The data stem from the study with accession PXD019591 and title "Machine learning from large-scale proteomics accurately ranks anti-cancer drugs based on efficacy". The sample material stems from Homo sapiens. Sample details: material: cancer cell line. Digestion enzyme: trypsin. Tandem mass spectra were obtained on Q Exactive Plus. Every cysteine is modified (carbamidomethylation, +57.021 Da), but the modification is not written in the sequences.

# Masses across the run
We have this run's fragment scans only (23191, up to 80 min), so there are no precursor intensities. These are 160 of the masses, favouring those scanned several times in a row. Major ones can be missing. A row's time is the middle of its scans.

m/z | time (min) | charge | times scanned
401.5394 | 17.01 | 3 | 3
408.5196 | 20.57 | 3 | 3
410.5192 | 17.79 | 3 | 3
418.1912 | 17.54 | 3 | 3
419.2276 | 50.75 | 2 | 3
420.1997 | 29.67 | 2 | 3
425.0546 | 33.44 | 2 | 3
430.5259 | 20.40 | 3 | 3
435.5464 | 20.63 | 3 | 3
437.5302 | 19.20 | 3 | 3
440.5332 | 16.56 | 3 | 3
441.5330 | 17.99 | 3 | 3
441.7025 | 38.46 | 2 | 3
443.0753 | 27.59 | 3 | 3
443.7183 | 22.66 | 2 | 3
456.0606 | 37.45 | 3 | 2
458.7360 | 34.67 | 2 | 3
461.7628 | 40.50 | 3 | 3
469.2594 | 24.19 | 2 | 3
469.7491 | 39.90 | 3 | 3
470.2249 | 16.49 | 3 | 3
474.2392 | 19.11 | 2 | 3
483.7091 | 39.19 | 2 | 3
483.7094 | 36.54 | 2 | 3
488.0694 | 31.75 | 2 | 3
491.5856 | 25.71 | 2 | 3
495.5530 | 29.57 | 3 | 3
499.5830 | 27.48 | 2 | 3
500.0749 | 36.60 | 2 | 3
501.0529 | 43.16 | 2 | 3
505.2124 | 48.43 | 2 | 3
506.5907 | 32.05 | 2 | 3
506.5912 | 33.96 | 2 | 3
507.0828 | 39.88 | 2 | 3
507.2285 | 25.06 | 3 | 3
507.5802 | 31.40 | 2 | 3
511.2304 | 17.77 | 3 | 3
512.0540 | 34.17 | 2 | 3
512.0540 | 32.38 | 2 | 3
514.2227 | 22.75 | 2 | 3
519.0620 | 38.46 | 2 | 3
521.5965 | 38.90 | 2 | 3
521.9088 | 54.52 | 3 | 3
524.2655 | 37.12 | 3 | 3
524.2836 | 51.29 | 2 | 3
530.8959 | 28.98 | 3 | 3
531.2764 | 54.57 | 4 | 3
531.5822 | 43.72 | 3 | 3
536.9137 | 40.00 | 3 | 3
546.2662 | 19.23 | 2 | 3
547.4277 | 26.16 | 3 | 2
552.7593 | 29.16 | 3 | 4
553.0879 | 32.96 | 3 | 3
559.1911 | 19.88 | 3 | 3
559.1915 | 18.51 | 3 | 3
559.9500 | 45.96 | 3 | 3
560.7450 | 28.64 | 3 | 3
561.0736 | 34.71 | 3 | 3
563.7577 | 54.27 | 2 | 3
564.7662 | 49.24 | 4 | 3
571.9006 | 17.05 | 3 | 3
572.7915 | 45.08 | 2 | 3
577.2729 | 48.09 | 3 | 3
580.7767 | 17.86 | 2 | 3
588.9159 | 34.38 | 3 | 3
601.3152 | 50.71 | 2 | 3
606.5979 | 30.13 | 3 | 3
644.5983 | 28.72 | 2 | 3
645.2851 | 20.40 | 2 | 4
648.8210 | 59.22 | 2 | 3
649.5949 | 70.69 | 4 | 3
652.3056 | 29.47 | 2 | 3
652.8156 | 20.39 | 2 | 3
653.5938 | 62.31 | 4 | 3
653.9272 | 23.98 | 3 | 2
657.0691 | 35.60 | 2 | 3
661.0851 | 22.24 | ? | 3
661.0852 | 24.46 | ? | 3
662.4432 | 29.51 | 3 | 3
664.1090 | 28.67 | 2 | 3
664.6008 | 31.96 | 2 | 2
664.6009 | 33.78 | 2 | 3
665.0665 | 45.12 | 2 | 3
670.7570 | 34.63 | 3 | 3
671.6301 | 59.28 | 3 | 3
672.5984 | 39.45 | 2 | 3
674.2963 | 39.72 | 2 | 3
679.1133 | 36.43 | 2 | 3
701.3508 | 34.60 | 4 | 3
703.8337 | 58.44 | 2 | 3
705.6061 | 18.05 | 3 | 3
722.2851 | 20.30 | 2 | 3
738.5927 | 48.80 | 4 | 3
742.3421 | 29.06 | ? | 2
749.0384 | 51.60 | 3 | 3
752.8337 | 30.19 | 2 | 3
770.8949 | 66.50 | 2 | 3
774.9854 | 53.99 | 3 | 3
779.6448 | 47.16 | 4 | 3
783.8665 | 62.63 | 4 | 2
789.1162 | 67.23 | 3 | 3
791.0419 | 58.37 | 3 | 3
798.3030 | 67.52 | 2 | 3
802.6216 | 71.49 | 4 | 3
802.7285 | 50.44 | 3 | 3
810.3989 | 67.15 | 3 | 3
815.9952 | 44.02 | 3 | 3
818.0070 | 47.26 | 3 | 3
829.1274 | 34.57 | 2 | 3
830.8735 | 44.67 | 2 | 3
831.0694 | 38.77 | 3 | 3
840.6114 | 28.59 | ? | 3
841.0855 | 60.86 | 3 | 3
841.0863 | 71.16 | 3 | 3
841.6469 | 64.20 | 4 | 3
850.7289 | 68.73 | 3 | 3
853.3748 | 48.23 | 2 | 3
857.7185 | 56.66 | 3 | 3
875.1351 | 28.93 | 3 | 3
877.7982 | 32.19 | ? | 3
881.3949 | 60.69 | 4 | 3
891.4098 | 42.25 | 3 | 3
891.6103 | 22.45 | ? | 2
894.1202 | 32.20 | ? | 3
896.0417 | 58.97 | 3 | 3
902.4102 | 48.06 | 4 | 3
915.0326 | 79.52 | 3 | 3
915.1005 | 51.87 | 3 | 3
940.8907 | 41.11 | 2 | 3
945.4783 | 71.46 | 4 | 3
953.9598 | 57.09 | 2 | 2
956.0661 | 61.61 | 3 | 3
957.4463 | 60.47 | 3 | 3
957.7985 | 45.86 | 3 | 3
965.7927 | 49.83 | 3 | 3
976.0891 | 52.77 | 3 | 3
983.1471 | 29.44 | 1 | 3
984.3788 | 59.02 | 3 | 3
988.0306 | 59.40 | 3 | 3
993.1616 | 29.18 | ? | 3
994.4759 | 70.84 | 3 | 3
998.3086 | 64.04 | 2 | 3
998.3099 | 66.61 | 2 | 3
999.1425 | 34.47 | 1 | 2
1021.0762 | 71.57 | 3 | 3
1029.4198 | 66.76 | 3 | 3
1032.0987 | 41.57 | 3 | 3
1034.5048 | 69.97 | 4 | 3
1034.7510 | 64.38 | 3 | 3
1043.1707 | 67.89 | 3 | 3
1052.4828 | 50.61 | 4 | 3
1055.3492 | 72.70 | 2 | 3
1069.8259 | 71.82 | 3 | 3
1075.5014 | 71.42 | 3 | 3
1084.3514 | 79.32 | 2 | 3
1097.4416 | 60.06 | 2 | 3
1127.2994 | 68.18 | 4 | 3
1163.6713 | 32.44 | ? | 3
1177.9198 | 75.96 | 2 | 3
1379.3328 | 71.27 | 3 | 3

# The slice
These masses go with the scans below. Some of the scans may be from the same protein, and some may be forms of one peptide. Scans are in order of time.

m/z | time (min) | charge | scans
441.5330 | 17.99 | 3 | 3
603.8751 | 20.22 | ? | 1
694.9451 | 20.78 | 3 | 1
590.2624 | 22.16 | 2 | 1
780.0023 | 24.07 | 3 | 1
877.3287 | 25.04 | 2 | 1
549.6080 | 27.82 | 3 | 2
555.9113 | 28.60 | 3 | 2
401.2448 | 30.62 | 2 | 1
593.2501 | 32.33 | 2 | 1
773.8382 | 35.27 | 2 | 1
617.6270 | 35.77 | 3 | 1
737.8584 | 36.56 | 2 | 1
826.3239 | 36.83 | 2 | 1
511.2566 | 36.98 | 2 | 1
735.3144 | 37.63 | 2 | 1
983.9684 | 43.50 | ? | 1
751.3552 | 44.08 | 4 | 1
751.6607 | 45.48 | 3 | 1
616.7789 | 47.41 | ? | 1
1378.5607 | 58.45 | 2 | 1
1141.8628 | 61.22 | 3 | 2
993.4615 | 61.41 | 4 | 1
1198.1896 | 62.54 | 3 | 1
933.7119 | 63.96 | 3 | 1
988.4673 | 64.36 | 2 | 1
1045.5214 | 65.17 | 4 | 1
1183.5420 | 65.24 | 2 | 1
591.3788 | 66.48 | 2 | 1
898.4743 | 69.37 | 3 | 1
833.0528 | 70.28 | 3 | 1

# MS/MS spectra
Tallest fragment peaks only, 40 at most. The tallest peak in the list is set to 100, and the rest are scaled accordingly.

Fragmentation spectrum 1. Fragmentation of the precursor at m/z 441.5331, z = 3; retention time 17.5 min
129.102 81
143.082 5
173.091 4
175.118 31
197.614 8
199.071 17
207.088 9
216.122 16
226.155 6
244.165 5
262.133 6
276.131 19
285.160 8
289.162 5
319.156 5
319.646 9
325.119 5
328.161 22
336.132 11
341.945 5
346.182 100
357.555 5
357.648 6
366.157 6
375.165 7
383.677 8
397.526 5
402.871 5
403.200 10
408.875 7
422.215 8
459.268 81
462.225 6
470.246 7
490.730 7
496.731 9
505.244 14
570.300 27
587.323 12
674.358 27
Peaks accounted for:
* 175.118 = y1 +R
* 289.162 = y2 +N
* 346.182 = y3 +G
* 459.268 = y4 +L
* 587.323 = y5 +Q
* 674.358 = y6 +S
* 325.119 = b5++
* 570.300 = y5-NH3
* 462.225 = y8-NH3++
* 505.244 = y9-H3PO4++
* 285.160 = b3-H3PO4
* 143.082 = b3-H3PO4++
* 422.215 = b4-H3PO4
* 276.131 = b5-H3PO4++
* 319.646 = b6-H3PO4++
* 383.677 = b7-H3PO4++
* 408.875 = parent-H3PO4+++
Leading candidate: SKS(ph)HESQLGNR
Estimated probability: 95%
Protein: Kinase suppressor of Ras 1 (KSR1, Q8IVT5)

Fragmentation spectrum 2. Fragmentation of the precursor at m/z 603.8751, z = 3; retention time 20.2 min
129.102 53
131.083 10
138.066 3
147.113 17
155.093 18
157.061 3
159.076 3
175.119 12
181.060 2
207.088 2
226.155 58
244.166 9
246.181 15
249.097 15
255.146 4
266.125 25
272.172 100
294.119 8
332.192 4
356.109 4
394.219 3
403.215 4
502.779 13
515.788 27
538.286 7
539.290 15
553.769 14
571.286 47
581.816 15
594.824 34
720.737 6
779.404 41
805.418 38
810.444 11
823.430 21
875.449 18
Peaks accounted for:
* 175.119 = y1 +R
* 272.172 = y2 +P
* 255.146 = y2-NH3
* 207.088 = b2-H3PO4
* 294.119 = b3-H3PO4
* 720.737 = b12-H3PO4++
Leading candidate: HS(ph)SPHQS(ph)EDEEDPR
Estimated probability: 55%
Competing matches: HSS(ph)PHQS(ph)EDEEDPR, probability 30%; HS(ph)S(ph)PHQSEDEEDPR, probability 5%
Protein: Glycogen [starch] synthase, muscle (GYS1, P13807)

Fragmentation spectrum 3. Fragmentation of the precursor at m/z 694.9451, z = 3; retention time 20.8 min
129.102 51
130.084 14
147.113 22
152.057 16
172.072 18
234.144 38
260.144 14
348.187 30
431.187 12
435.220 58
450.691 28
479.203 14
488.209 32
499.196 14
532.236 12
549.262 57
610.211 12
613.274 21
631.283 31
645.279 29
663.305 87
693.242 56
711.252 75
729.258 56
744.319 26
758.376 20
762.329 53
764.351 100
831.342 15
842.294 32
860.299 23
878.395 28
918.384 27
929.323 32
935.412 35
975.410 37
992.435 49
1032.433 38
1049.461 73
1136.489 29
Peaks accounted for:
* 147.113 = y1 +K
* 234.144 = y2 +S
* 348.187 = y3 +N
* 435.220 = y4 +S
* 549.262 = y5 +N
* 663.305 = y6 +N
* 764.351 = y7 +T
* 878.395 = y8 +N
* 935.412 = y9 +G
* 992.435 = y10 +G
* 1049.461 = y11 +G
* 1136.489 = y12 +S
* 260.144 = b2 +KM
* 729.258 = b7
* 860.299 = b8 +M
* 129.102 = y1-H2O
* 130.084 = y1-NH3
* 532.236 = y5-NH3
* 431.187 = y8-NH3++
* 918.384 = y9-NH3
* 975.410 = y10-NH3
* 488.209 = y10-NH3++
* 1032.433 = y11-NH3
* 610.211 = b6-H2O
* 631.283 = b7-H3PO4
* 711.252 = b7-H2O
* 762.329 = b8-H3PO4
* 842.294 = b8-H2O
* 929.323 = b9-H2O
* 172.072 = GN internal
Leading candidate: KMS(ph)GGSTMSSGGGNTNNSNSK
Estimated probability: 85%
Competing matches: KMSGGS(ph)TMSSGGGNTNNSNSK, probability 10%
Protein: LIM domain-binding protein 1 (LDB1, Q86U70)

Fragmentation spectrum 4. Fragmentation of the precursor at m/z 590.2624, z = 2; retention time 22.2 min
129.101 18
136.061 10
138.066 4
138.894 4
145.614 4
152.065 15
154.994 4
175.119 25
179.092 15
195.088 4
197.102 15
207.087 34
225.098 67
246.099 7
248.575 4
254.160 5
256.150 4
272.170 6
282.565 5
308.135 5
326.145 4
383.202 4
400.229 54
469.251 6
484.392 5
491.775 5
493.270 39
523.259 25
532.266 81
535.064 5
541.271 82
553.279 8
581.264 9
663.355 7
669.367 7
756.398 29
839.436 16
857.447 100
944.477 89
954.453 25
Peaks accounted for:
* 175.119 = y1 +R
* 400.229 = y3 +PQ
* 225.098 = b2 +HS
* 326.145 = b3 +T
* 383.202 = y3-NH3
* 469.251 = y4-H3PO4
* 669.367 = y6-H3PO4
* 756.398 = y7-H3PO4
* 857.447 = y8-H3PO4
* 944.477 = y9-H3PO4
* 207.087 = b2-H2O
* 308.135 = b3-H2O
* 197.102 = a2
* 541.271 = parent-H3PO4++
* 581.264 = parent-H2O++
Leading candidate: HSTSSLS(ph)PQR
Estimated probability: 95%
Protein: Histone-lysine N-methyltransferase 2A (KMT2A, Q03164)

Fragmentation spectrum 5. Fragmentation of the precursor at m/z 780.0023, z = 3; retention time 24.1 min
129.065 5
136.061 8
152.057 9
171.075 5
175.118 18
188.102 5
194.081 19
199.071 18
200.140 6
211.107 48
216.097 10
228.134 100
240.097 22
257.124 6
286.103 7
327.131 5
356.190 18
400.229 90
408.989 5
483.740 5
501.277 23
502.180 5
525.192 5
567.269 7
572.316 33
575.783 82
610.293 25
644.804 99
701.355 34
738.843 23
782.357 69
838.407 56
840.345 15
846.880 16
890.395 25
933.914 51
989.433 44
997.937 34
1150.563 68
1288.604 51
Peaks accounted for:
* 175.118 = y1 +R
* 400.229 = y4 +PGA
* 501.277 = y5 +T
* 572.316 = y6 +A
* 701.355 = y7 +E
* 838.407 = y8 +H
* 483.740 = y9++ +Q
* 1150.563 = y11 +PS
* 575.783 = y11++
* 840.345 = y16++
* 228.134 = b2 +VQ
* 356.190 = b3 +Q
* 567.269 = y11-NH3++
* 610.293 = y12-H3PO4++
* 211.107 = b2-NH3
* 997.937 = b20-H3PO4++
* 200.140 = a2
* 129.065 = GA internal
* 188.102 = QS-CO internal
* 216.097 = QS internal
* 257.124 = QQ internal
Leading candidate: VQQSSESSTSS(ph)PSQHEATPGAR
Estimated probability: 95%
Protein: Zinc finger CCCH domain-containing protein 11A (ZC3H11A, O75152) (or a close relative)

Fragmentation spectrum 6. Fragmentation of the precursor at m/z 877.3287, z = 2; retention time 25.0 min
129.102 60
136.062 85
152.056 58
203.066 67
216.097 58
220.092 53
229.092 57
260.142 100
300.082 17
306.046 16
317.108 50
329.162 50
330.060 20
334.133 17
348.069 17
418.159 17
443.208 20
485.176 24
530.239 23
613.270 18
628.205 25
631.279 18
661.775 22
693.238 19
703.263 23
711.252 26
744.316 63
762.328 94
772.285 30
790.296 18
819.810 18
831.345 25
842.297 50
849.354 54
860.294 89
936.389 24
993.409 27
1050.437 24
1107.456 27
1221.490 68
Compared with scan 3, this peptide measures about 329.17 Da lighter. The peaks in common include scan 3's b2 and b8. Shifted by that mass: scan 3's y5 to 220.092 (y2 here), y6 to 334.133 (y3 here).
Peaks accounted for:
* 220.092 = y2 +NS
* 334.133 = y3 +N
* 260.142 = b2 +KM
* 628.205 = b6
* 860.294 = b8 +TM
* 203.066 = y2-NH3
* 317.108 = y3-NH3
* 418.159 = y4-NH3
* 703.263 = y8-NH3
* 790.296 = y9-NH3
* 329.162 = b3-H3PO4
* 443.208 = b5-H3PO4
* 530.239 = b6-H3PO4
* 631.279 = b7-H3PO4
* 711.252 = b7-H2O
* 762.328 = b8-H3PO4
* 842.297 = b8-H2O
* 849.354 = b9-H3PO4
* 936.389 = b10-H3PO4
* 993.409 = b11-H3PO4
* 1050.437 = b12-H3PO4
* 1107.456 = b13-H3PO4
* 1221.490 = b14-H3PO4
* 661.775 = b15-H3PO4++
* 216.097 = NT internal
* 229.092 = NN internal
Leading candidate: KMS(ph)GGSTMSSGGGNTNNS
Estimated probability: 95%
Protein: LIM domain-binding protein 1 (LDB1, Q86U70)

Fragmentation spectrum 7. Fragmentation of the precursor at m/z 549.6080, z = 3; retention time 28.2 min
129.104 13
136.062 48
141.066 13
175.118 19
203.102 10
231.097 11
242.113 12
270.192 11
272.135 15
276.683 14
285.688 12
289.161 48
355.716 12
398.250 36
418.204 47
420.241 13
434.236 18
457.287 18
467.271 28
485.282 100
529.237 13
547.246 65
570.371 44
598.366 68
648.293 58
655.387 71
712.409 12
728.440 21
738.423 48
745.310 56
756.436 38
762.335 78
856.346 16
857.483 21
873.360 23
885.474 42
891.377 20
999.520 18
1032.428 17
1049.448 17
Peaks accounted for:
* 175.118 = y1 +R
* 289.161 = y2 +N
* 418.204 = y3 +E
* 547.246 = y4 +E
* 648.293 = y5 +T
* 762.335 = y6 +N
* 891.377 = y7 +E
* 1049.448 = y9 +GT
* 270.192 = b2 +RL
* 398.250 = b3 +Q
* 485.282 = b4 +S
* 598.366 = b5 +I
* 655.387 = b6 +G
* 756.436 = b7 +T
* 885.474 = b8 +E
* 999.520 = b9 +N
* 272.135 = y2-NH3
* 529.237 = y4-H2O
* 745.310 = y6-NH3
* 873.360 = y7-H2O
* 1032.428 = y9-NH3
* 467.271 = b4-H2O
* 738.423 = b7-H2O
* 434.236 = b8-H2O++
* 457.287 = a4
* 570.371 = a5
* 728.440 = a7
* 857.483 = a8
* 203.102 = TE-CO internal
* 231.097 = TE internal
Leading candidate: RLQSIGTENTEENR
Estimated probability: 99%
Protein: Fructose-bisphosphate aldolase A (ALDOA, P04075)

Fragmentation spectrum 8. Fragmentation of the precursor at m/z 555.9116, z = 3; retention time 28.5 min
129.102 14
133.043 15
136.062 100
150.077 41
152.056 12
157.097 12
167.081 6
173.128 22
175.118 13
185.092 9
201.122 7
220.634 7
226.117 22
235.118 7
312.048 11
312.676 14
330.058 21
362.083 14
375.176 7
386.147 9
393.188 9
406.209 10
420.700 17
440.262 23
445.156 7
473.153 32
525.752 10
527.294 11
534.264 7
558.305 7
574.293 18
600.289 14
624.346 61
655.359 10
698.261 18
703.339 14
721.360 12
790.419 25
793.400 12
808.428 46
Peaks accounted for:
* 175.118 = y1 +R
* 440.262 = y4 +PPA
* 220.634 = y4++
* 527.294 = y5 +S
* 624.346 = y6 +P
* 312.676 = y6++
* 808.428 = y8 +PS
* 473.153 = b4
* 698.261 = b6 +PQ
* 790.419 = y8-H2O
* 375.176 = b4-H3PO4
* 600.289 = b6-H3PO4
* 445.156 = a4
* 386.147 = PQC internal
* 133.043 = Imm-C(cam)
Leading candidate: HS(ph)PAPQCPSPSPPAR
Estimated probability: 99%
Protein: TANK-binding kinase 1-binding protein 1 (TBKBP1, A7MCY6)

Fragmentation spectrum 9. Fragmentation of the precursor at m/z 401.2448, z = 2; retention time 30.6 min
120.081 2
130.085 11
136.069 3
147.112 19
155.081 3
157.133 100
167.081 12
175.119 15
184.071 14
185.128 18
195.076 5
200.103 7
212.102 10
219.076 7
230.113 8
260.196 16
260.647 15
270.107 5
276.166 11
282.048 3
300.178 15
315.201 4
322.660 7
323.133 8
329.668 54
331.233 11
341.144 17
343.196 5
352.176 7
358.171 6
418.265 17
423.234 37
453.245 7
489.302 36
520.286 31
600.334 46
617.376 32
Peaks accounted for:
* 147.112 = y1 +K
* 260.196 = y2 +L
* 331.233 = y3 +A
* 418.265 = y4 +S
* 489.302 = y5 +A
* 185.128 = b2 +AL
* 130.085 = y1-NH3
* 600.334 = y6-NH3
* 300.178 = y6-H2O++
* 453.245 = b5-H2O
* 157.133 = a2
* 200.103 = QA internal
* 212.102 = ASA-H2O internal
* 230.113 = ASA internal
* 343.196 = ASAL internal
* 358.171 = QASA internal
Leading candidate: ALQASALK
Estimated probability: 95%
Protein: Fructose-bisphosphate aldolase A (ALDOA, P04075)

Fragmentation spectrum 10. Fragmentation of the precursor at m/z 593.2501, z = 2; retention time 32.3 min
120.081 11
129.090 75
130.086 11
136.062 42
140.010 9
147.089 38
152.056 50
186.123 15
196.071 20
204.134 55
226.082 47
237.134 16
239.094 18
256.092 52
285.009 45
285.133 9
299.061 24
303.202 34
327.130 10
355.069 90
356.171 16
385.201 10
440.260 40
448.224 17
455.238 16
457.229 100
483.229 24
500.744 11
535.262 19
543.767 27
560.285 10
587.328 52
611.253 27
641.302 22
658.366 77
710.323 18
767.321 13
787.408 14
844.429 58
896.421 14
Peaks accounted for:
* 204.134 = y2 +GK
* 303.202 = y3 +V
* 440.260 = y4 +H
* 587.328 = y5 +F
* 658.366 = y6 +A
* 787.408 = y7 +E
* 844.429 = y8 +G
* 130.086 = y1-NH3
* 186.123 = y2-H2O
* 385.201 = y7-H2O++
* 457.229 = y9-H3PO4++
* 500.744 = y10-H3PO4++
* 356.171 = AFH internal
* 455.238 = AFHV internal
* 120.081 = Imm-F
Leading candidate: SSS(ph)GEAFHVGK
Estimated probability: 90%
Competing matches: SS(ph)SGEAFHVGK, probability 5%
Protein: Alpha-2-HS-glycoprotein (AHSG, P12763, Bos taurus), a common contaminant

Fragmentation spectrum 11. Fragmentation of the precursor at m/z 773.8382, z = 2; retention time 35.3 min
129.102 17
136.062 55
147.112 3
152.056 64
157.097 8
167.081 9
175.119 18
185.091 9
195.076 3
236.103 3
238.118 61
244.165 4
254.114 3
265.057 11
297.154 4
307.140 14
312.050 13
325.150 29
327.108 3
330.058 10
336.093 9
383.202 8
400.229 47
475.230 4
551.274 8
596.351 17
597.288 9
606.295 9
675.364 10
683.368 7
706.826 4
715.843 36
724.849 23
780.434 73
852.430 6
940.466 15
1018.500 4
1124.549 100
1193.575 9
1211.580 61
Peaks accounted for:
* 175.119 = y1 +R
* 400.229 = y3 +PQ
* 596.351 = y5 +PV
* 780.434 = y7 +PS
* 940.466 = y8 +C
* 1124.549 = y10 +PS
* 1211.580 = y11 +S
* 606.295 = y11++
* 265.057 = b2 +S(ph)P
* 336.093 = b3 +A
* 383.202 = y3-NH3
* 1193.575 = y11-H2O
* 597.288 = y11-H2O++
* 167.081 = b2-H3PO4
* 238.118 = b3-H3PO4
* 325.150 = b4-H3PO4
* 724.849 = parent-H3PO4++
* 157.097 = SP-CO internal
* 185.091 = SP internal
Leading candidate: S(ph)PASPSCPSPVPQR
Estimated probability: 99%
Protein: TANK-binding kinase 1-binding protein 1 (TBKBP1, A7MCY6)

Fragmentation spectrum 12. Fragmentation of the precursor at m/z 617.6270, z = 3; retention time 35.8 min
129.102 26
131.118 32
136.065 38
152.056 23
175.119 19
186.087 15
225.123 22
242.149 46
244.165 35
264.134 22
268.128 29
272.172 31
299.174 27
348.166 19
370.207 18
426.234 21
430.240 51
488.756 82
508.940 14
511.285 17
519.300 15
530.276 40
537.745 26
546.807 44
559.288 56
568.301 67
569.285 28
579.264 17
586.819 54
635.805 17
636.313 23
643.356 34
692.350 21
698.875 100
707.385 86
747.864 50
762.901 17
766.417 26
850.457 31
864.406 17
Peaks accounted for:
* 175.119 = y1 +R
* 430.240 = y4 +PAS
* 537.745 = y9++
* 242.149 = b2 +LQ
* 370.207 = b3 +Q
* 559.288 = b9++
* 636.313 = y6-H3PO4
* 488.756 = y9-H3PO4++
* 579.264 = y10-H3PO4++
* 635.805 = y11-H3PO4++
* 692.350 = y12-H3PO4++
* 225.123 = b2-NH3
Leading candidate: LQQLLT(ph)PSRHS(ph)PASR
Estimated probability: 90%
Competing matches: LQQLLT(ph)PS(ph)RHSPASR, probability 5%
Protein: DENN domain-containing protein 4B (DENND4B, O75064)

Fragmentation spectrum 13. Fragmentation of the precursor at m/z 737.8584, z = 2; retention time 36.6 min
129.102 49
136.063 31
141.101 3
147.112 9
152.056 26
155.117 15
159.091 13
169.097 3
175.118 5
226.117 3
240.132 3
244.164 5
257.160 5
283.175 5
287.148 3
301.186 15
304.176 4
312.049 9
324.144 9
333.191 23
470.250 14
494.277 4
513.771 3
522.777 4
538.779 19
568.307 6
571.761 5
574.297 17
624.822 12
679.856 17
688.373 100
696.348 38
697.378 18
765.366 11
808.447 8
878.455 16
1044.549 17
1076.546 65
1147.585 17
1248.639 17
Peaks accounted for:
* 147.112 = y1 +K
* 333.191 = y2 +W
* 470.250 = y3 +H
* 696.348 = y5 +PE
* 301.186 = b3 +KTA
* 571.761 = b10++
* 129.102 = y1-H2O
* 765.366 = y6-H3PO4
* 878.455 = y7-H3PO4
* 1076.546 = y9-H3PO4
* 538.779 = y9-H3PO4++
* 1147.585 = y10-H3PO4
* 574.297 = y10-H3PO4++
* 1248.639 = y11-H3PO4
* 624.822 = y11-H3PO4++
* 283.175 = b3-H2O
* 1044.549 = b10-H3PO4
* 522.777 = b10-H3PO4++
* 141.101 = AP-CO internal
* 169.097 = AP internal
* 324.144 = HW internal
* 159.091 = Imm-W
Leading candidate: KTAPTLS(ph)PEHWK
Estimated probability: 98%
Protein: Chromosome alignment-maintaining phosphoprotein 1 (CHAMP1, Q96JM3)

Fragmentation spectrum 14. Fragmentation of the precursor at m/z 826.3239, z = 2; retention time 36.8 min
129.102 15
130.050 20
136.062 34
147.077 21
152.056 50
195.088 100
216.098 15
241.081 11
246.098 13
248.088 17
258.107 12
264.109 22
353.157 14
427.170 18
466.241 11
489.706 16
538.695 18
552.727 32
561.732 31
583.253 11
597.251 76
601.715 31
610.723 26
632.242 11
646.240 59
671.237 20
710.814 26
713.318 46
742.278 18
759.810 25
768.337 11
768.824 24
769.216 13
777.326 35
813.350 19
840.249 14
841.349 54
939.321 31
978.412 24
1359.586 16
Peaks accounted for:
* 248.088 = y2 +ND
* 713.318 = y7
* 195.088 = b2 +HG
* 769.216 = b6
* 840.249 = b7 +A
* 939.321 = b8 +V
* 538.695 = b9++ +H
* 610.723 = b11++ +SG
* 646.240 = b12++ +A
* 759.810 = b14++ +LN
* 1359.586 = y13-H3PO4
* 264.109 = b3-H3PO4
* 427.170 = b4-H3PO4
* 671.237 = b6-H3PO4
* 742.278 = b7-H3PO4
* 841.349 = b8-H3PO4
* 978.412 = b9-H3PO4
* 489.706 = b9-H3PO4++
* 561.732 = b11-H3PO4++
* 601.715 = b11-H2O++
* 597.251 = b12-H3PO4++
* 710.814 = b14-H3PO4++
* 777.326 = parent-H3PO4++
* 216.098 = SGA internal
* 353.157 = HSGA internal
Leading candidate: HGS(ph)YEDAVHSGALND
Estimated probability: 99%
Protein: T-complex protein 1 subunit alpha (TCP1, P17987)

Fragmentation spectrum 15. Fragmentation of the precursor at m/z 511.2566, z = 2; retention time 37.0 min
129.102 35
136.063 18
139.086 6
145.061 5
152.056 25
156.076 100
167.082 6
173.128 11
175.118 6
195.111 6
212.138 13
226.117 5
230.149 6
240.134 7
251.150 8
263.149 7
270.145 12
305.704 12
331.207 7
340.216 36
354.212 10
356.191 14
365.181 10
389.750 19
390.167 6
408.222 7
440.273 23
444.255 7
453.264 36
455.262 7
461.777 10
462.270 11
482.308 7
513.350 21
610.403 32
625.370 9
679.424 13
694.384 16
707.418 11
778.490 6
Peaks accounted for:
* 156.076 = y1 +H
* 356.191 = y3 +SL
* 455.262 = y4 +V
* 625.370 = y6 +GL
* 230.149 = b2 +KT
* 251.150 = y2-H2O
* 694.384 = y7-H3PO4
* 212.138 = b2-H2O
* 462.270 = parent-H3PO4++
Leading candidate: KTS(ph)GLVSLH
Estimated probability: 98%
Protein: cGMP-dependent protein kinase 2 (PRKG2, Q13237)

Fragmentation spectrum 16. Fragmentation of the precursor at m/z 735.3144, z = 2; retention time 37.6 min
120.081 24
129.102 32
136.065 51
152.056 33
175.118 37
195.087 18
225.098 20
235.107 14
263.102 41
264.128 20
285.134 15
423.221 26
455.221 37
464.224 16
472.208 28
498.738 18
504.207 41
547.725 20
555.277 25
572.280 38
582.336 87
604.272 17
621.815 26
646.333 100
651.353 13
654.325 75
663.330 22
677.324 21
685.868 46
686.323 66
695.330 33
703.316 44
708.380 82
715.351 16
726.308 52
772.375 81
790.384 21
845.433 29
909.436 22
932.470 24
Peaks accounted for:
* 175.118 = y1 +R
* 646.333 = y5
* 504.207 = y8++ +HGS(ph)
* 547.725 = y9++ +S
* 604.272 = y10++ +L
* 263.102 = b2 +FD
* 582.336 = y5-CH4SO
* 715.351 = y6-H3PO4
* 772.375 = y7-H3PO4
* 909.436 = y8-H3PO4
* 455.221 = y8-H3PO4++
* 472.208 = y8-CH4SO++
* 498.738 = y9-H3PO4++
* 555.277 = y10-H3PO4++
* 235.107 = a2
* 686.323 = parent-H3PO4++
* 703.316 = parent-CH4SO++
* 726.308 = parent-H2O++
* 195.087 = HG internal
* 225.098 = SH internal
* 120.081 = Imm-F
Leading candidate: FDLSHGS(ph)PQM(ox)VR
Estimated probability: 99%
Protein: Kinase suppressor of Ras 1 (KSR1, Q8IVT5)

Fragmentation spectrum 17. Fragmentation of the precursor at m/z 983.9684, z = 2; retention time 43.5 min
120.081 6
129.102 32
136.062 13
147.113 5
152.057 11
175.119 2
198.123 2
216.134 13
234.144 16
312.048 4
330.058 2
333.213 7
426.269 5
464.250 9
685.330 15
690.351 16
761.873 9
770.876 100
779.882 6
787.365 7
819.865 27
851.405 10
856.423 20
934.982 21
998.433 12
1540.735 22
Peaks accounted for:
* 147.113 = y1 +K
* 234.144 = y2 +S
* 333.213 = y3 +V
* 464.250 = y4 +M
* 690.351 = y6 +PE
* 819.865 = y14++
* 426.269 = b4
* 129.102 = y1-H2O
* 216.134 = y2-H2O
* 856.423 = y8-H3PO4
* 1540.735 = y14-H3PO4
* 770.876 = y14-H3PO4++
* 934.982 = parent-H3PO4++
* 685.330 = PPFQTN internal
* 120.081 = Imm-F
Leading candidate: LSKPPFQTNPS(ph)PEMVSK
Estimated probability: 95%
Protein: AT-rich interactive domain-containing protein 4B (ARID4B, Q4LE39)

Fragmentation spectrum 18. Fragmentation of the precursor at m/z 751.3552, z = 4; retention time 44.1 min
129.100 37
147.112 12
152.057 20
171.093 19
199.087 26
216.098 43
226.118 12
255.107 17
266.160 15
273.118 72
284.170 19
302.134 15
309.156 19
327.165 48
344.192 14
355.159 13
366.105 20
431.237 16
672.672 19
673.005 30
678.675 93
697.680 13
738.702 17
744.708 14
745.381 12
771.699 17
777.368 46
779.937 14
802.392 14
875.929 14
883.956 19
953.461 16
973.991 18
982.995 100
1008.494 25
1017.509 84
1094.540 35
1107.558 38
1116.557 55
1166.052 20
Peaks accounted for:
* 147.112 = y1 +K
* 284.170 = y2 +H
* 431.237 = y3 +F
* 883.956 = y14++
* 982.995 = y16++ +PT
* 777.368 = y19+++ +PTS(ph)
* 216.098 = b2 +TN
* 273.118 = b3 +G
* 266.160 = y2-H2O
* 973.991 = y16-H2O++
* 1017.509 = y17-H3PO4++
* 1116.557 = y19-H3PO4++
* 255.107 = b3-H2O
* 355.159 = b4-NH3
* 302.134 = VSD internal
* 366.105 = PTS(ph) internal
Leading candidate: TNGVSDVPTS(ph)PTLQRPTHMNQMVFHK
Estimated probability: 80%
Protein: Tyrosine-protein kinase JAK2 (JAK2, O60674), if the peptide is right

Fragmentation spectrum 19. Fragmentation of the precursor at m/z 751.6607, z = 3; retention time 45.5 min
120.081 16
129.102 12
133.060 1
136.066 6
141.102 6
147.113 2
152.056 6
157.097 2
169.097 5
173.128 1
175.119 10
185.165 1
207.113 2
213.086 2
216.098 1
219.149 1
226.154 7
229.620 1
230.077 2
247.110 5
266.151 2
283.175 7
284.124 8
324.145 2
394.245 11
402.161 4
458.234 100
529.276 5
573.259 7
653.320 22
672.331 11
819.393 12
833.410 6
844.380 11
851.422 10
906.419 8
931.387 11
Peaks accounted for:
* 175.119 = y1 +R
* 458.234 = y4 +PGE
* 229.620 = y4++
* 573.259 = y5 +D
* 672.331 = y6 +V
* 819.393 = y7 +F
* 906.419 = y8 +S
* 226.154 = b2 +KP
* 394.245 = b4-H3PO4
* 851.422 = b9-H3PO4
* 931.387 = b9-H2O
* 141.102 = PA-CO internal
* 169.097 = PA internal
* 213.086 = PD internal
* 284.124 = PAD internal
* 120.081 = Imm-F
Leading candidate: KPS(ph)VPDSASPADDSFVDPGER
Estimated probability: 35%
Competing matches: KPSVPDSAS(ph)PADDSFVDPGER, probability 35%; KPSVPDS(ph)ASPADDSFVDPGER, probability 20%
Protein: SH2/SH3 adapter protein NCK1 (NCK1, P16333)

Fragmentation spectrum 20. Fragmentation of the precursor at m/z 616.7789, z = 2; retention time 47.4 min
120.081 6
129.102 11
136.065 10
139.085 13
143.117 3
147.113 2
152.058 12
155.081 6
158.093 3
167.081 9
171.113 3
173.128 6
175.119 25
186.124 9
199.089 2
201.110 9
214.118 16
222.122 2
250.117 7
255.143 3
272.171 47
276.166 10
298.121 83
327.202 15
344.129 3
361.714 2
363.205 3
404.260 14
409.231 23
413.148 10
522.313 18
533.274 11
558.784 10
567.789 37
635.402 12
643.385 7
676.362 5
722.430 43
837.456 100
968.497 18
Peaks accounted for:
* 175.119 = y1 +R
* 272.171 = y2 +P
* 409.231 = y3 +H
* 522.313 = y4 +L
* 635.402 = y5 +L
* 722.430 = y6 +S
* 837.456 = y7 +D
* 968.497 = y8 +M
* 533.274 = y9++ +P
* 158.093 = y1-NH3
* 255.143 = y2-NH3
* 167.081 = b2-H3PO4
* 298.121 = b3-H3PO4
* 413.148 = b4-H3PO4
* 567.789 = parent-H3PO4++
* 344.129 = PMD internal
Leading candidate: S(ph)PMDSLLHPR
Estimated probability: 99%
Protein: DENN domain-containing protein 4B (DENND4B, O75064)

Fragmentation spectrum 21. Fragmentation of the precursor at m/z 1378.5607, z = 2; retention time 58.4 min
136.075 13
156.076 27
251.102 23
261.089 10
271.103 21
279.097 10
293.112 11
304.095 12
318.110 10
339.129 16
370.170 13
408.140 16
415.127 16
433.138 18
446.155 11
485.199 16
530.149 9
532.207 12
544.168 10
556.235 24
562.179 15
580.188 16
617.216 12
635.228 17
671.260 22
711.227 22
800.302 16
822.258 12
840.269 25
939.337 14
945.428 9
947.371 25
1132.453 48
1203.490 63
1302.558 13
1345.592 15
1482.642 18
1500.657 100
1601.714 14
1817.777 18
Peaks accounted for:
* 156.076 = y1 +H
* 271.103 = y2 +D
* 370.170 = y3 +V
* 485.199 = y4 +D
* 556.235 = y5 +A
* 671.260 = y6 +D
* 800.302 = y7 +E
* 947.371 = y8 +F
* 1132.453 = y10 +GQ
* 1203.490 = y11 +A
* 1302.558 = y12 +V
* 1500.657 = y14 +PT
* 1601.714 = y15 +T
* 1817.777 = y17 +DT
* 279.097 = b2 +DY
* 408.140 = b3 +E
* 580.188 = b5 +DG
* 711.227 = b6 +M
* 840.269 = b7 +E
* 939.337 = b8 +V
* 1482.642 = y14-H2O
* 261.089 = b2-H2O
* 562.179 = b5-H2O
* 822.258 = b7-H2O
* 251.102 = a2
* 293.112 = YE internal
* 304.095 = DGM internal
* 318.110 = GME internal
* 433.138 = EDGM internal
* 136.075 = Imm-Y
Leading candidate: DYEDGMEVDTTPTVAGQFEDADVDH
Estimated probability: 99%
Protein: Methylosome subunit pICln (CLNS1A, P54105)

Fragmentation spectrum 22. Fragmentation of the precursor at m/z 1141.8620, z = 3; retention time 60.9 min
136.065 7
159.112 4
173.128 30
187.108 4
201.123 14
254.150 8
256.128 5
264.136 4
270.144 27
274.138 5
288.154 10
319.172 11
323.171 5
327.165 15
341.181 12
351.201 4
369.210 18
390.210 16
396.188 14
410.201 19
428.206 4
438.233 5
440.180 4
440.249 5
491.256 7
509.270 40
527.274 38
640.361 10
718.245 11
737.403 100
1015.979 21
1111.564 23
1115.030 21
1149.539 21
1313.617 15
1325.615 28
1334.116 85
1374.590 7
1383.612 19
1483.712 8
Peaks accounted for:
* 319.172 = y3 +SGR
* 390.210 = y4 +A
* 527.274 = y5 +H
* 264.136 = y5++
* 640.361 = y6 +L
* 737.403 = y7 +P
* 369.210 = y7++
* 1111.564 = y10 +TCI
* 1313.617 = y12 +SD
* 1483.712 = y14 +GL
* 1015.979 = y19++
* 1115.030 = y21++ +PT
* 1383.612 = y26++
* 201.123 = b2 +SI
* 288.154 = b3 +S
* 1149.539 = y22-H3PO4++
* 1374.590 = y26-H2O++
* 270.144 = b3-H2O
* 173.128 = a2
* 159.112 = SV-CO internal
* 187.108 = SV internal
* 256.128 = PAS internal
* 274.138 = SVS internal
Leading candidate: SISVSALPASDS(ph)PTPSFSEGLSDTCIPLHASGR
Estimated probability: 85%
Protein: Kinase suppressor of Ras 1 (KSR1, Q8IVT5)

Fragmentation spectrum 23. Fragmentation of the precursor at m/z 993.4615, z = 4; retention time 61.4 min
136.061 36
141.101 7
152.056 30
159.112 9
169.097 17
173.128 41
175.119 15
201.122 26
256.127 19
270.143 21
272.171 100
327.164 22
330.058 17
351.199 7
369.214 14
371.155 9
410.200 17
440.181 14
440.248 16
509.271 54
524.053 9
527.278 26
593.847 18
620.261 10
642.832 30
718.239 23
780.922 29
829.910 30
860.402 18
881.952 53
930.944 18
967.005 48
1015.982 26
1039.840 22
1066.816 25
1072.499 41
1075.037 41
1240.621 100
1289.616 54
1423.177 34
Peaks accounted for:
* 175.119 = y1 +R
* 272.171 = y2 +P
* 642.832 = y11++
* 829.910 = y14++ +TCI
* 930.944 = y16++ +SD
* 1015.982 = y18++ +GL
* 1289.616 = y23++
* 201.122 = b2 +SI
* 593.847 = y11-H3PO4++
* 780.922 = y14-H3PO4++
* 881.952 = y16-H3PO4++
* 967.005 = y18-H3PO4++
* 1075.037 = y20-H3PO4++
* 1240.621 = y23-H3PO4++
* 1423.177 = y26-H3PO4++
* 270.143 = b3-H2O
* 369.214 = b4-H2O
* 527.278 = b6-H2O
* 173.128 = a2
* 141.101 = PA-CO internal
* 169.097 = PA internal
* 256.127 = PAS internal
* 371.155 = PASD internal
Leading candidate: SISVSALPASDS(ph)PTPSFSEGLSDTCIPLHASGRLT(ph)PR
Estimated probability: 45%
Competing matches: SISVSALPASDS(ph)PTPSFSEGLSDTCIPLHAS(ph)GRLTPR, probability 15%; SIS(ph)VSALPASDSPTPSFSEGLSDTCIPLHASGRLT(ph)PR, probability 10%; SISVSALPAS(ph)DSPTPSFSEGLSDTCIPLHASGRLT(ph)PR, probability 5%
Protein: Kinase suppressor of Ras 1 (KSR1, Q8IVT5), if the peptide is right

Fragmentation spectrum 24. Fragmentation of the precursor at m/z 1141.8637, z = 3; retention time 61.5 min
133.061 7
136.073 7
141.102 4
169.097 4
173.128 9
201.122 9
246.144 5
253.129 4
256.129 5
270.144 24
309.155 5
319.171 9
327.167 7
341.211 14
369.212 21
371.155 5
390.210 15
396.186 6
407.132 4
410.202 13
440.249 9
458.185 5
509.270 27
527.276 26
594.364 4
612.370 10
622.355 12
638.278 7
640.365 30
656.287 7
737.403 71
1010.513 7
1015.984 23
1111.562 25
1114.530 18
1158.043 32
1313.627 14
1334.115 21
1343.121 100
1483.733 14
Peaks accounted for:
* 319.171 = y3 +SGR
* 390.210 = y4 +A
* 527.276 = y5 +H
* 640.365 = y6 +L
* 737.403 = y7 +P
* 369.212 = y7++
* 1010.513 = y9 +CI
* 1111.562 = y10 +T
* 1313.627 = y12 +SD
* 1483.733 = y14 +GL
* 1015.984 = y19++
* 201.122 = b2 +SI
* 270.144 = b3-H3PO4
* 173.128 = a2
* 141.102 = PA-CO internal
* 169.097 = PA internal
* 256.129 = PAS internal
* 371.155 = PASD internal
* 458.185 = PASDS internal
Leading candidate: SIS(ph)VSALPASDSPTPSFSEGLSDTCIPLHASGR
Estimated probability: 20%
Competing matches: SISVSALPASDS(ph)PTPSFSEGLSDTCIPLHASGR, probability 20%; SISVS(ph)ALPASDSPTPSFSEGLSDTCIPLHASGR, probability 20%; SISVSALPASDSPT(ph)PSFSEGLSDTCIPLHASGR, probability 15%
Protein: Kinase suppressor of Ras 1 (KSR1, Q8IVT5), if the peptide is right

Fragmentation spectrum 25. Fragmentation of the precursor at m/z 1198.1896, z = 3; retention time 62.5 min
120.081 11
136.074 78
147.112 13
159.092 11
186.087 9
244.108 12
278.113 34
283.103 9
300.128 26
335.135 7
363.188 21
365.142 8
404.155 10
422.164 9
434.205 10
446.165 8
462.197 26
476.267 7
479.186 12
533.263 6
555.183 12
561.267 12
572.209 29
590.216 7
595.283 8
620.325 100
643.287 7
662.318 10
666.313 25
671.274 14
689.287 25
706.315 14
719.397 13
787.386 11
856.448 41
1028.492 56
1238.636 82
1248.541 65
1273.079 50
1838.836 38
Peaks accounted for:
* 147.112 = y1 +K
* 363.188 = y3 +SE
* 476.267 = y4 +L
* 620.325 = y6 +GS
* 719.397 = y7 +V
* 856.448 = y8 +H
* 1028.492 = y10 +GD
* 1238.636 = y12 +PL
* 422.164 = b4
* 479.186 = b5 +G
* 706.315 = b7 +QV
* 1838.836 = y18-H3PO4
* 404.155 = b4-H2O
* 590.216 = b6-NH3
* 689.287 = b7-NH3
* 186.087 = GQ internal
* 244.108 = GW internal
* 278.113 = YN internal
* 300.128 = NGQ internal
* 335.135 = YNG internal
* 365.142 = SYN internal
* 462.197 = PSNY internal
* 561.267 = PSNYV internal
* 120.081 = Imm-F
* 136.074 = Imm-Y
* 159.092 = Imm-W
Leading candidate: GSYNGQVGWFPSNYVTEEGDS(ph)PLGDHVGSLSEK
Estimated probability: 85%
Protein: SH2/SH3 adapter protein NCK1 (NCK1, P16333)

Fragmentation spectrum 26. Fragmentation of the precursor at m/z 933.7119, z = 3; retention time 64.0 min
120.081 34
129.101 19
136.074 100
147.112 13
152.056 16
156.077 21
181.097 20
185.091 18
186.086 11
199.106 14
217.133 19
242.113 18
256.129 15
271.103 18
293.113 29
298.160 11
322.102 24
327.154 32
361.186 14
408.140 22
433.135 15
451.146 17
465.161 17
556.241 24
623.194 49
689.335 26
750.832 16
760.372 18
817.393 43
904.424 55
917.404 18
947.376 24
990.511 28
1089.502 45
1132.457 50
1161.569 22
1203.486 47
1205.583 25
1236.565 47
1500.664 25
Peaks accounted for:
* 156.077 = y1 +H
* 271.103 = y2 +D
* 556.241 = y5 +ADV
* 947.376 = y8 +FED
* 1132.457 = y10 +GQ
* 1203.486 = y11 +A
* 1500.664 = y14 +PTV
* 750.832 = y14++
* 322.102 = b2 +(carb)-DY
* 451.146 = b3 +E
* 623.194 = b5 +DG
* 433.135 = b3-H2O
* 181.097 = TP-H2O internal
* 186.086 = GQ internal
* 199.106 = TP internal
* 293.113 = YE internal
* 408.140 = YED internal
* 465.161 = YEDG internal
* 120.081 = Imm-F
* 136.074 = Imm-Y
Leading candidate: (carb)-DYEDGMEVDTTPTVAGQFEDADVDH
Estimated probability: 30%
Protein: Methylosome subunit pICln (CLNS1A, P54105), if the peptide is right

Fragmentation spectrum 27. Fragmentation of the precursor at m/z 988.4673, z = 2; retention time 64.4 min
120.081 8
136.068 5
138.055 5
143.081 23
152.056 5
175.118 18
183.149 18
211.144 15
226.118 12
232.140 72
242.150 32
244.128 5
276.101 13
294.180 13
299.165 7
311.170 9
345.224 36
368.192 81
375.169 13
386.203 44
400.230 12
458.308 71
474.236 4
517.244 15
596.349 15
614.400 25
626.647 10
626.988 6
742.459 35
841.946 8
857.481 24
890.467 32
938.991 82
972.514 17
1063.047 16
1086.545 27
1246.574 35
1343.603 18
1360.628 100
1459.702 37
Peaks accounted for:
* 175.118 = y1 +R
* 232.140 = y2 +G
* 345.224 = y3 +L
* 458.308 = y4 +L
* 614.400 = y6 +GV
* 742.459 = y7 +Q
* 857.481 = y8 +D
* 972.514 = y9 +D
* 1086.545 = y10 +N
* 1246.574 = y11 +C
* 1360.628 = y12 +N
* 1459.702 = y13 +V
* 143.081 = b1 +(carb)-V
* 242.150 = b2 +V
* 386.203 = b4 +SG
* 517.244 = b5 +M
* 1343.603 = y12-NH3
* 311.170 = b3-H2O
* 368.192 = b4-H2O
* 226.118 = VSG-H2O internal
* 244.128 = VSG internal
* 276.101 = SGM internal
* 375.169 = VSGM internal
Leading candidate: (carb)-VVSGMVNCNDDQGVLLGR
Estimated probability: 90%
Protein: Protein-glutamine gamma-glutamyltransferase 2 (TGM2, P21980)

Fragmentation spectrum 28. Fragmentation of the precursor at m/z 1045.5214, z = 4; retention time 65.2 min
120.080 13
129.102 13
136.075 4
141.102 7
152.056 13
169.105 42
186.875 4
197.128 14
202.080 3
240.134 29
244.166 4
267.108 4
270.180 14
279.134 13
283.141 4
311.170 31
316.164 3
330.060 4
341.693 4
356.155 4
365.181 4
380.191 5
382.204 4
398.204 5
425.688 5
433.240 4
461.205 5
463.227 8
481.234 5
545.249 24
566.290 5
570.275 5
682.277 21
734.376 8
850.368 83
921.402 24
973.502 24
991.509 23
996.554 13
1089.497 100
Peaks accounted for:
* 244.166 = y2 +PK
* 682.277 = y6
* 850.368 = y8 +PA
* 425.688 = y8++
* 921.402 = y9 +A
* 461.205 = y9++
* 1089.497 = y11 +PA
* 545.249 = y11++
* 270.180 = b3 +GLV
* 129.102 = y1-H2O
* 991.509 = y11-H3PO4
* 197.128 = PV internal
* 202.080 = NS internal
* 240.134 = APA internal
* 311.170 = PVN internal
* 382.204 = APVN internal
* 398.204 = PVNS internal
* 120.080 = Imm-F
Leading candidate: GLVM(ox)QCSQLLVKPISADQMFVSAPVNSTAPAAPAPSSS(ph)PK isolated at M+1
Estimated probability: 35%
Competing matches: GLVMQCSQLLVKPISADQM(ox)FVSAPVNSTAPAAPAPS(ph)SSPK isolated at M+1, probability 10%; GLVM(ox)QCSQLLVKPISADQMFVSAPVNSTAPAAPAPSS(ph)SPK isolated at M+1, probability 10%; GLVM(ox)QCSQLLVKPISADQMFVSAPVNSTAPAAPAPS(ph)SSPK isolated at M+1, probability 5%
Protein: Zinc finger protein 592 (ZNF592, Q92610), if the peptide is right

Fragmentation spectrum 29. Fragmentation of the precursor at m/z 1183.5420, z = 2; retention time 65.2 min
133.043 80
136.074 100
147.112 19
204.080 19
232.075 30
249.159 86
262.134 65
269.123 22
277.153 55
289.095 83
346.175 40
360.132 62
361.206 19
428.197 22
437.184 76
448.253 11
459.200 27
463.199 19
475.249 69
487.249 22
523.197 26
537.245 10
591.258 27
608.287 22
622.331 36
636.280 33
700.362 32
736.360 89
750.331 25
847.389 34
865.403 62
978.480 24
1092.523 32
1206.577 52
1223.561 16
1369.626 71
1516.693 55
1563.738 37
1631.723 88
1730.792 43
Peaks accounted for:
* 147.112 = y1 +K
* 361.206 = y3 +VD
* 475.249 = y4 +N
* 736.360 = y6 +NF
* 865.403 = y7 +E
* 978.480 = y8 +L
* 1092.523 = y9 +N
* 1206.577 = y10 +N
* 1369.626 = y11 +Y
* 1516.693 = y12 +F
* 1631.723 = y13 +D
* 1730.792 = y14 +V
* 277.153 = b2 +YL
* 437.184 = b3 +C
* 636.280 = b6 +AGA
* 847.389 = y7-H2O
* 750.331 = y12-NH3++
* 249.159 = a2
* 608.287 = a6
* 204.080 = CA-CO internal
* 232.075 = CA internal
* 289.095 = CAG internal
* 360.132 = CAGA internal
* 133.043 = Imm-C(cam)
* 136.074 = Imm-Y
Leading candidate: YLCAGAVDFYNNLENFNVDK
Estimated probability: 99%
Protein: Glycogen [starch] synthase, muscle (GYS1, P13807)

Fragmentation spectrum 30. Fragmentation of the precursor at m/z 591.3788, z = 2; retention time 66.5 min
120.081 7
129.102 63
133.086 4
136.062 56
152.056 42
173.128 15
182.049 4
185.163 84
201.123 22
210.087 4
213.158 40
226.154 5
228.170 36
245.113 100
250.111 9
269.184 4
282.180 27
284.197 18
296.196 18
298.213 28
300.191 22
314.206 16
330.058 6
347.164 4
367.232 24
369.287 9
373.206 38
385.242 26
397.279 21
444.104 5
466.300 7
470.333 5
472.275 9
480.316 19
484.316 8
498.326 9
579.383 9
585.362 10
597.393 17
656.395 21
Peaks accounted for:
* 245.113 = y2 +PE
* 373.206 = y3 +K
* 472.275 = y4 +V
* 585.362 = y5 +L
* 656.395 = y6 +A
* 385.242 = y7++ +L
* 213.158 = b2 +VL
* 300.191 = b3 +S
* 597.393 = b6 +LLA
* 282.180 = b3-H2O
* 579.383 = b6-H2O
* 185.163 = a2
* 173.128 = LS-CO internal
* 201.123 = LS internal
* 226.154 = KP internal
* 228.170 = VK internal
* 284.197 = ALV internal
* 296.196 = LSL-H2O internal
* 298.213 = LLA internal
* 314.206 = LSL internal
* 397.279 = LALV internal
Leading candidate: VLSLLALVKPE
Estimated probability: 99%
Protein: Proteasome activator complex subunit 2 (PSME2, Q9UL46)

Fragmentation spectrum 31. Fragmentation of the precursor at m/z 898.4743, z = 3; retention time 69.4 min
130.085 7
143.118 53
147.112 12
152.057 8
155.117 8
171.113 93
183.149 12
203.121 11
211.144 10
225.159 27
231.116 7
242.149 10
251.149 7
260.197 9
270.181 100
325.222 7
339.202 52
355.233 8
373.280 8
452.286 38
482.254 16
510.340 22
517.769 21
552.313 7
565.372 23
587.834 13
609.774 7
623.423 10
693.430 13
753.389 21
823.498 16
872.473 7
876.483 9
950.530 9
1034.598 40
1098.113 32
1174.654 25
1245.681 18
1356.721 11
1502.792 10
Peaks accounted for:
* 147.112 = y1 +K
* 260.197 = y2 +L
* 373.280 = y3 +I
* 510.340 = y4 +H
* 623.423 = y5 +I
* 823.498 = y7 +AE
* 1034.598 = y9 +PN
* 171.113 = b2 +AV
* 270.181 = b3 +V
* 130.085 = y1-NH3
* 552.313 = y10-H3PO4++
* 1174.654 = y11-H3PO4
* 587.834 = y11-H3PO4++
* 1502.792 = y14-H3PO4
* 872.473 = y16-H3PO4++
* 1098.113 = y20-H3PO4++
* 143.118 = a2
* 183.149 = PL-CO internal
* 203.121 = VM-CO internal
* 211.144 = PL internal
* 231.116 = VM internal
* 242.149 = LQ internal
* 251.149 = IH internal
* 339.202 = PLQ internal
* 355.233 = LQL internal
* 452.286 = PLQL internal
* 565.372 = PLQLI internal
* 693.430 = PLQLIQ internal
Leading candidate: AVVMPLQLIQEQAAS(ph)PNAEIHILK
Estimated probability: 99%
Protein: Kinesin-like protein KIF22 (KIF22, Q14807)

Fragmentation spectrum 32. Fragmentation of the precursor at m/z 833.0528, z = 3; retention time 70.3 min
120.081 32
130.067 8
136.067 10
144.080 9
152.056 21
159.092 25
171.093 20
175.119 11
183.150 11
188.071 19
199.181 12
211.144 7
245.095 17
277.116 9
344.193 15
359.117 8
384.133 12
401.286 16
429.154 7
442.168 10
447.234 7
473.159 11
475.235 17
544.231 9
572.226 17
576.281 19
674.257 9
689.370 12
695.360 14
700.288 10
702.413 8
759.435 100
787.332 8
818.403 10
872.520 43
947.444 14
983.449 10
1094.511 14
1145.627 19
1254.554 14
Peaks accounted for:
* 175.119 = y1 +R
* 401.286 = y3 +IL
* 702.413 = y6 +SVD
* 759.435 = y7 +G
* 872.520 = y8 +I
* 1145.627 = y10 +SW
* 695.360 = y12++ +PM(ox)
* 159.092 = Imm-W
Leading candidate: WDNNYGDGVSPM(ox)SWIGSVDILR
Estimated probability: 90%
Protein: Protein-glutamine gamma-glutamyltransferase 2 (TGM2, P21980)

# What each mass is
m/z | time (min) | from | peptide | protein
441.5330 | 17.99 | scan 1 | SKS(ph)HESQLGNR | KSR1
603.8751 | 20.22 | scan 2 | HS(ph)SPHQS(ph)EDEEDPR (site uncertain) | GYS1
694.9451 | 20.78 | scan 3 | KMS(ph)GGSTMSSGGGNTNNSNSK (site uncertain) | LDB1
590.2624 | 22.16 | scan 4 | HSTSSLS(ph)PQR | KMT2A
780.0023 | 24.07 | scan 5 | VQQSSESSTSS(ph)PSQHEATPGAR | ZC3H11A (or a close relative)
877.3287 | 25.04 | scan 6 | KMS(ph)GGSTMSSGGGNTNNS | LDB1
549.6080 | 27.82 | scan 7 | RLQSIGTENTEENR | ALDOA
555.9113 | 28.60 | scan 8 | HS(ph)PAPQCPSPSPPAR | TBKBP1
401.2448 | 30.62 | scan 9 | ALQASALK | ALDOA
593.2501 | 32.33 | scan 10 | SSS(ph)GEAFHVGK (site uncertain) | AHSG of Bos taurus, a contaminant
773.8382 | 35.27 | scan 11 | S(ph)PASPSCPSPVPQR | TBKBP1
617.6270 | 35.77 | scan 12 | LQQLLT(ph)PSRHS(ph)PASR (site uncertain) | DENND4B
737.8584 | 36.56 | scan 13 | KTAPTLS(ph)PEHWK | CHAMP1
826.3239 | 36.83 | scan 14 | HGS(ph)YEDAVHSGALND | TCP1
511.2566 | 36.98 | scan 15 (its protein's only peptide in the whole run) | KTS(ph)GLVSLH | PRKG2 (rests on one peptide)
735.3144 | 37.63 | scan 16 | FDLSHGS(ph)PQM(ox)VR | KSR1
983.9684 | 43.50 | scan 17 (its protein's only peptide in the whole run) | LSKPPFQTNPS(ph)PEMVSK | ARID4B (rests on one peptide)
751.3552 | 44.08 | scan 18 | TNGVSDVPTS(ph)PTLQRPTHMNQMVFHK (uncertain) | JAK2, if the peptide is right
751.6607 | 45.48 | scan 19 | KPS(ph)VPDSASPADDSFVDPGER (site uncertain) | NCK1
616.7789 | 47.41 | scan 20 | S(ph)PMDSLLHPR | DENND4B
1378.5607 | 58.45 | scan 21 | DYEDGMEVDTTPTVAGQFEDADVDH | CLNS1A
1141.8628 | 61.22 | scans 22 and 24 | SISVSALPASDS(ph)PTPSFSEGLSDTCIPLHASGR | KSR1
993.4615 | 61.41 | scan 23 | SISVSALPASDS(ph)PTPSFSEGLSDTCIPLHASGRLT(ph)PR (only a guess) | KSR1, if the peptide is right
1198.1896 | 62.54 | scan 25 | GSYNGQVGWFPSNYVTEEGDS(ph)PLGDHVGSLSEK | NCK1
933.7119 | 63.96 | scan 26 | (carb)-DYEDGMEVDTTPTVAGQFEDADVDH (only a guess) | CLNS1A, if the peptide is right
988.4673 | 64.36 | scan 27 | (carb)-VVSGMVNCNDDQGVLLGR | TGM2
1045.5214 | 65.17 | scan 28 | GLVM(ox)QCSQLLVKPISADQMFVSAPVNSTAPAAPAPSSS(ph)PK isolated at M+1 (only a guess) | ZNF592, if the peptide is right
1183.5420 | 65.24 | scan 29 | YLCAGAVDFYNNLENFNVDK | GYS1
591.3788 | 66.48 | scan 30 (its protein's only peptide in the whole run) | VLSLLALVKPE | PSME2 (rests on one peptide)
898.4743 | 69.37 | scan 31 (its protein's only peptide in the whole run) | AVVMPLQLIQEQAAS(ph)PNAEIHILK | KIF22 (rests on one peptide)
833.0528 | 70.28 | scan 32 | WDNNYGDGVSPM(ox)SWIGSVDILR | TGM2

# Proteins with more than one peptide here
- Scans 1, 16 and 22: 3 peptides of Kinase suppressor of Ras 1 (KSR1, Q8IVT5). These scans cover residues 227-259, 309-319 and 328-339 of its 923 residues. Scans 23 and 24 may belong here too.
- Scans 2 and 29: 2 peptides of Glycogen [starch] synthase, muscle (GYS1, P13807). These scans cover residues 212-231 and 651-664 of its 737 residues.
- Scans 3 and 6: 2 peptides of LIM domain-binding protein 1 (LDB1, Q86U70). These scans cover residues 300-320 of its 411 residues.
- Scans 7 and 9: 2 peptides of Fructose-bisphosphate aldolase A (ALDOA, P04075). These scans cover residues 43-56 and 305-312 of its 364 residues.
- Scans 8 and 11: 2 peptides of TANK-binding kinase 1-binding protein 1 (TBKBP1, A7MCY6). These scans cover residues 341-355 and 385-398 of its 615 residues.
- Scans 12 and 20: 2 peptides of DENN domain-containing protein 4B (DENND4B, O75064). These scans cover residues 1061-1075 and 1092-1101 of its 1496 residues.
- Scans 19 and 25: 2 peptides of SH2/SH3 adapter protein NCK1 (NCK1, P16333). These scans cover residues 83-103 and 146-178 of its 377 residues.
- Scans 27 and 32: 2 peptides of Protein-glutamine gamma-glutamyltransferase 2 (TGM2, P21980). These scans cover residues 223-262 of its 687 residues.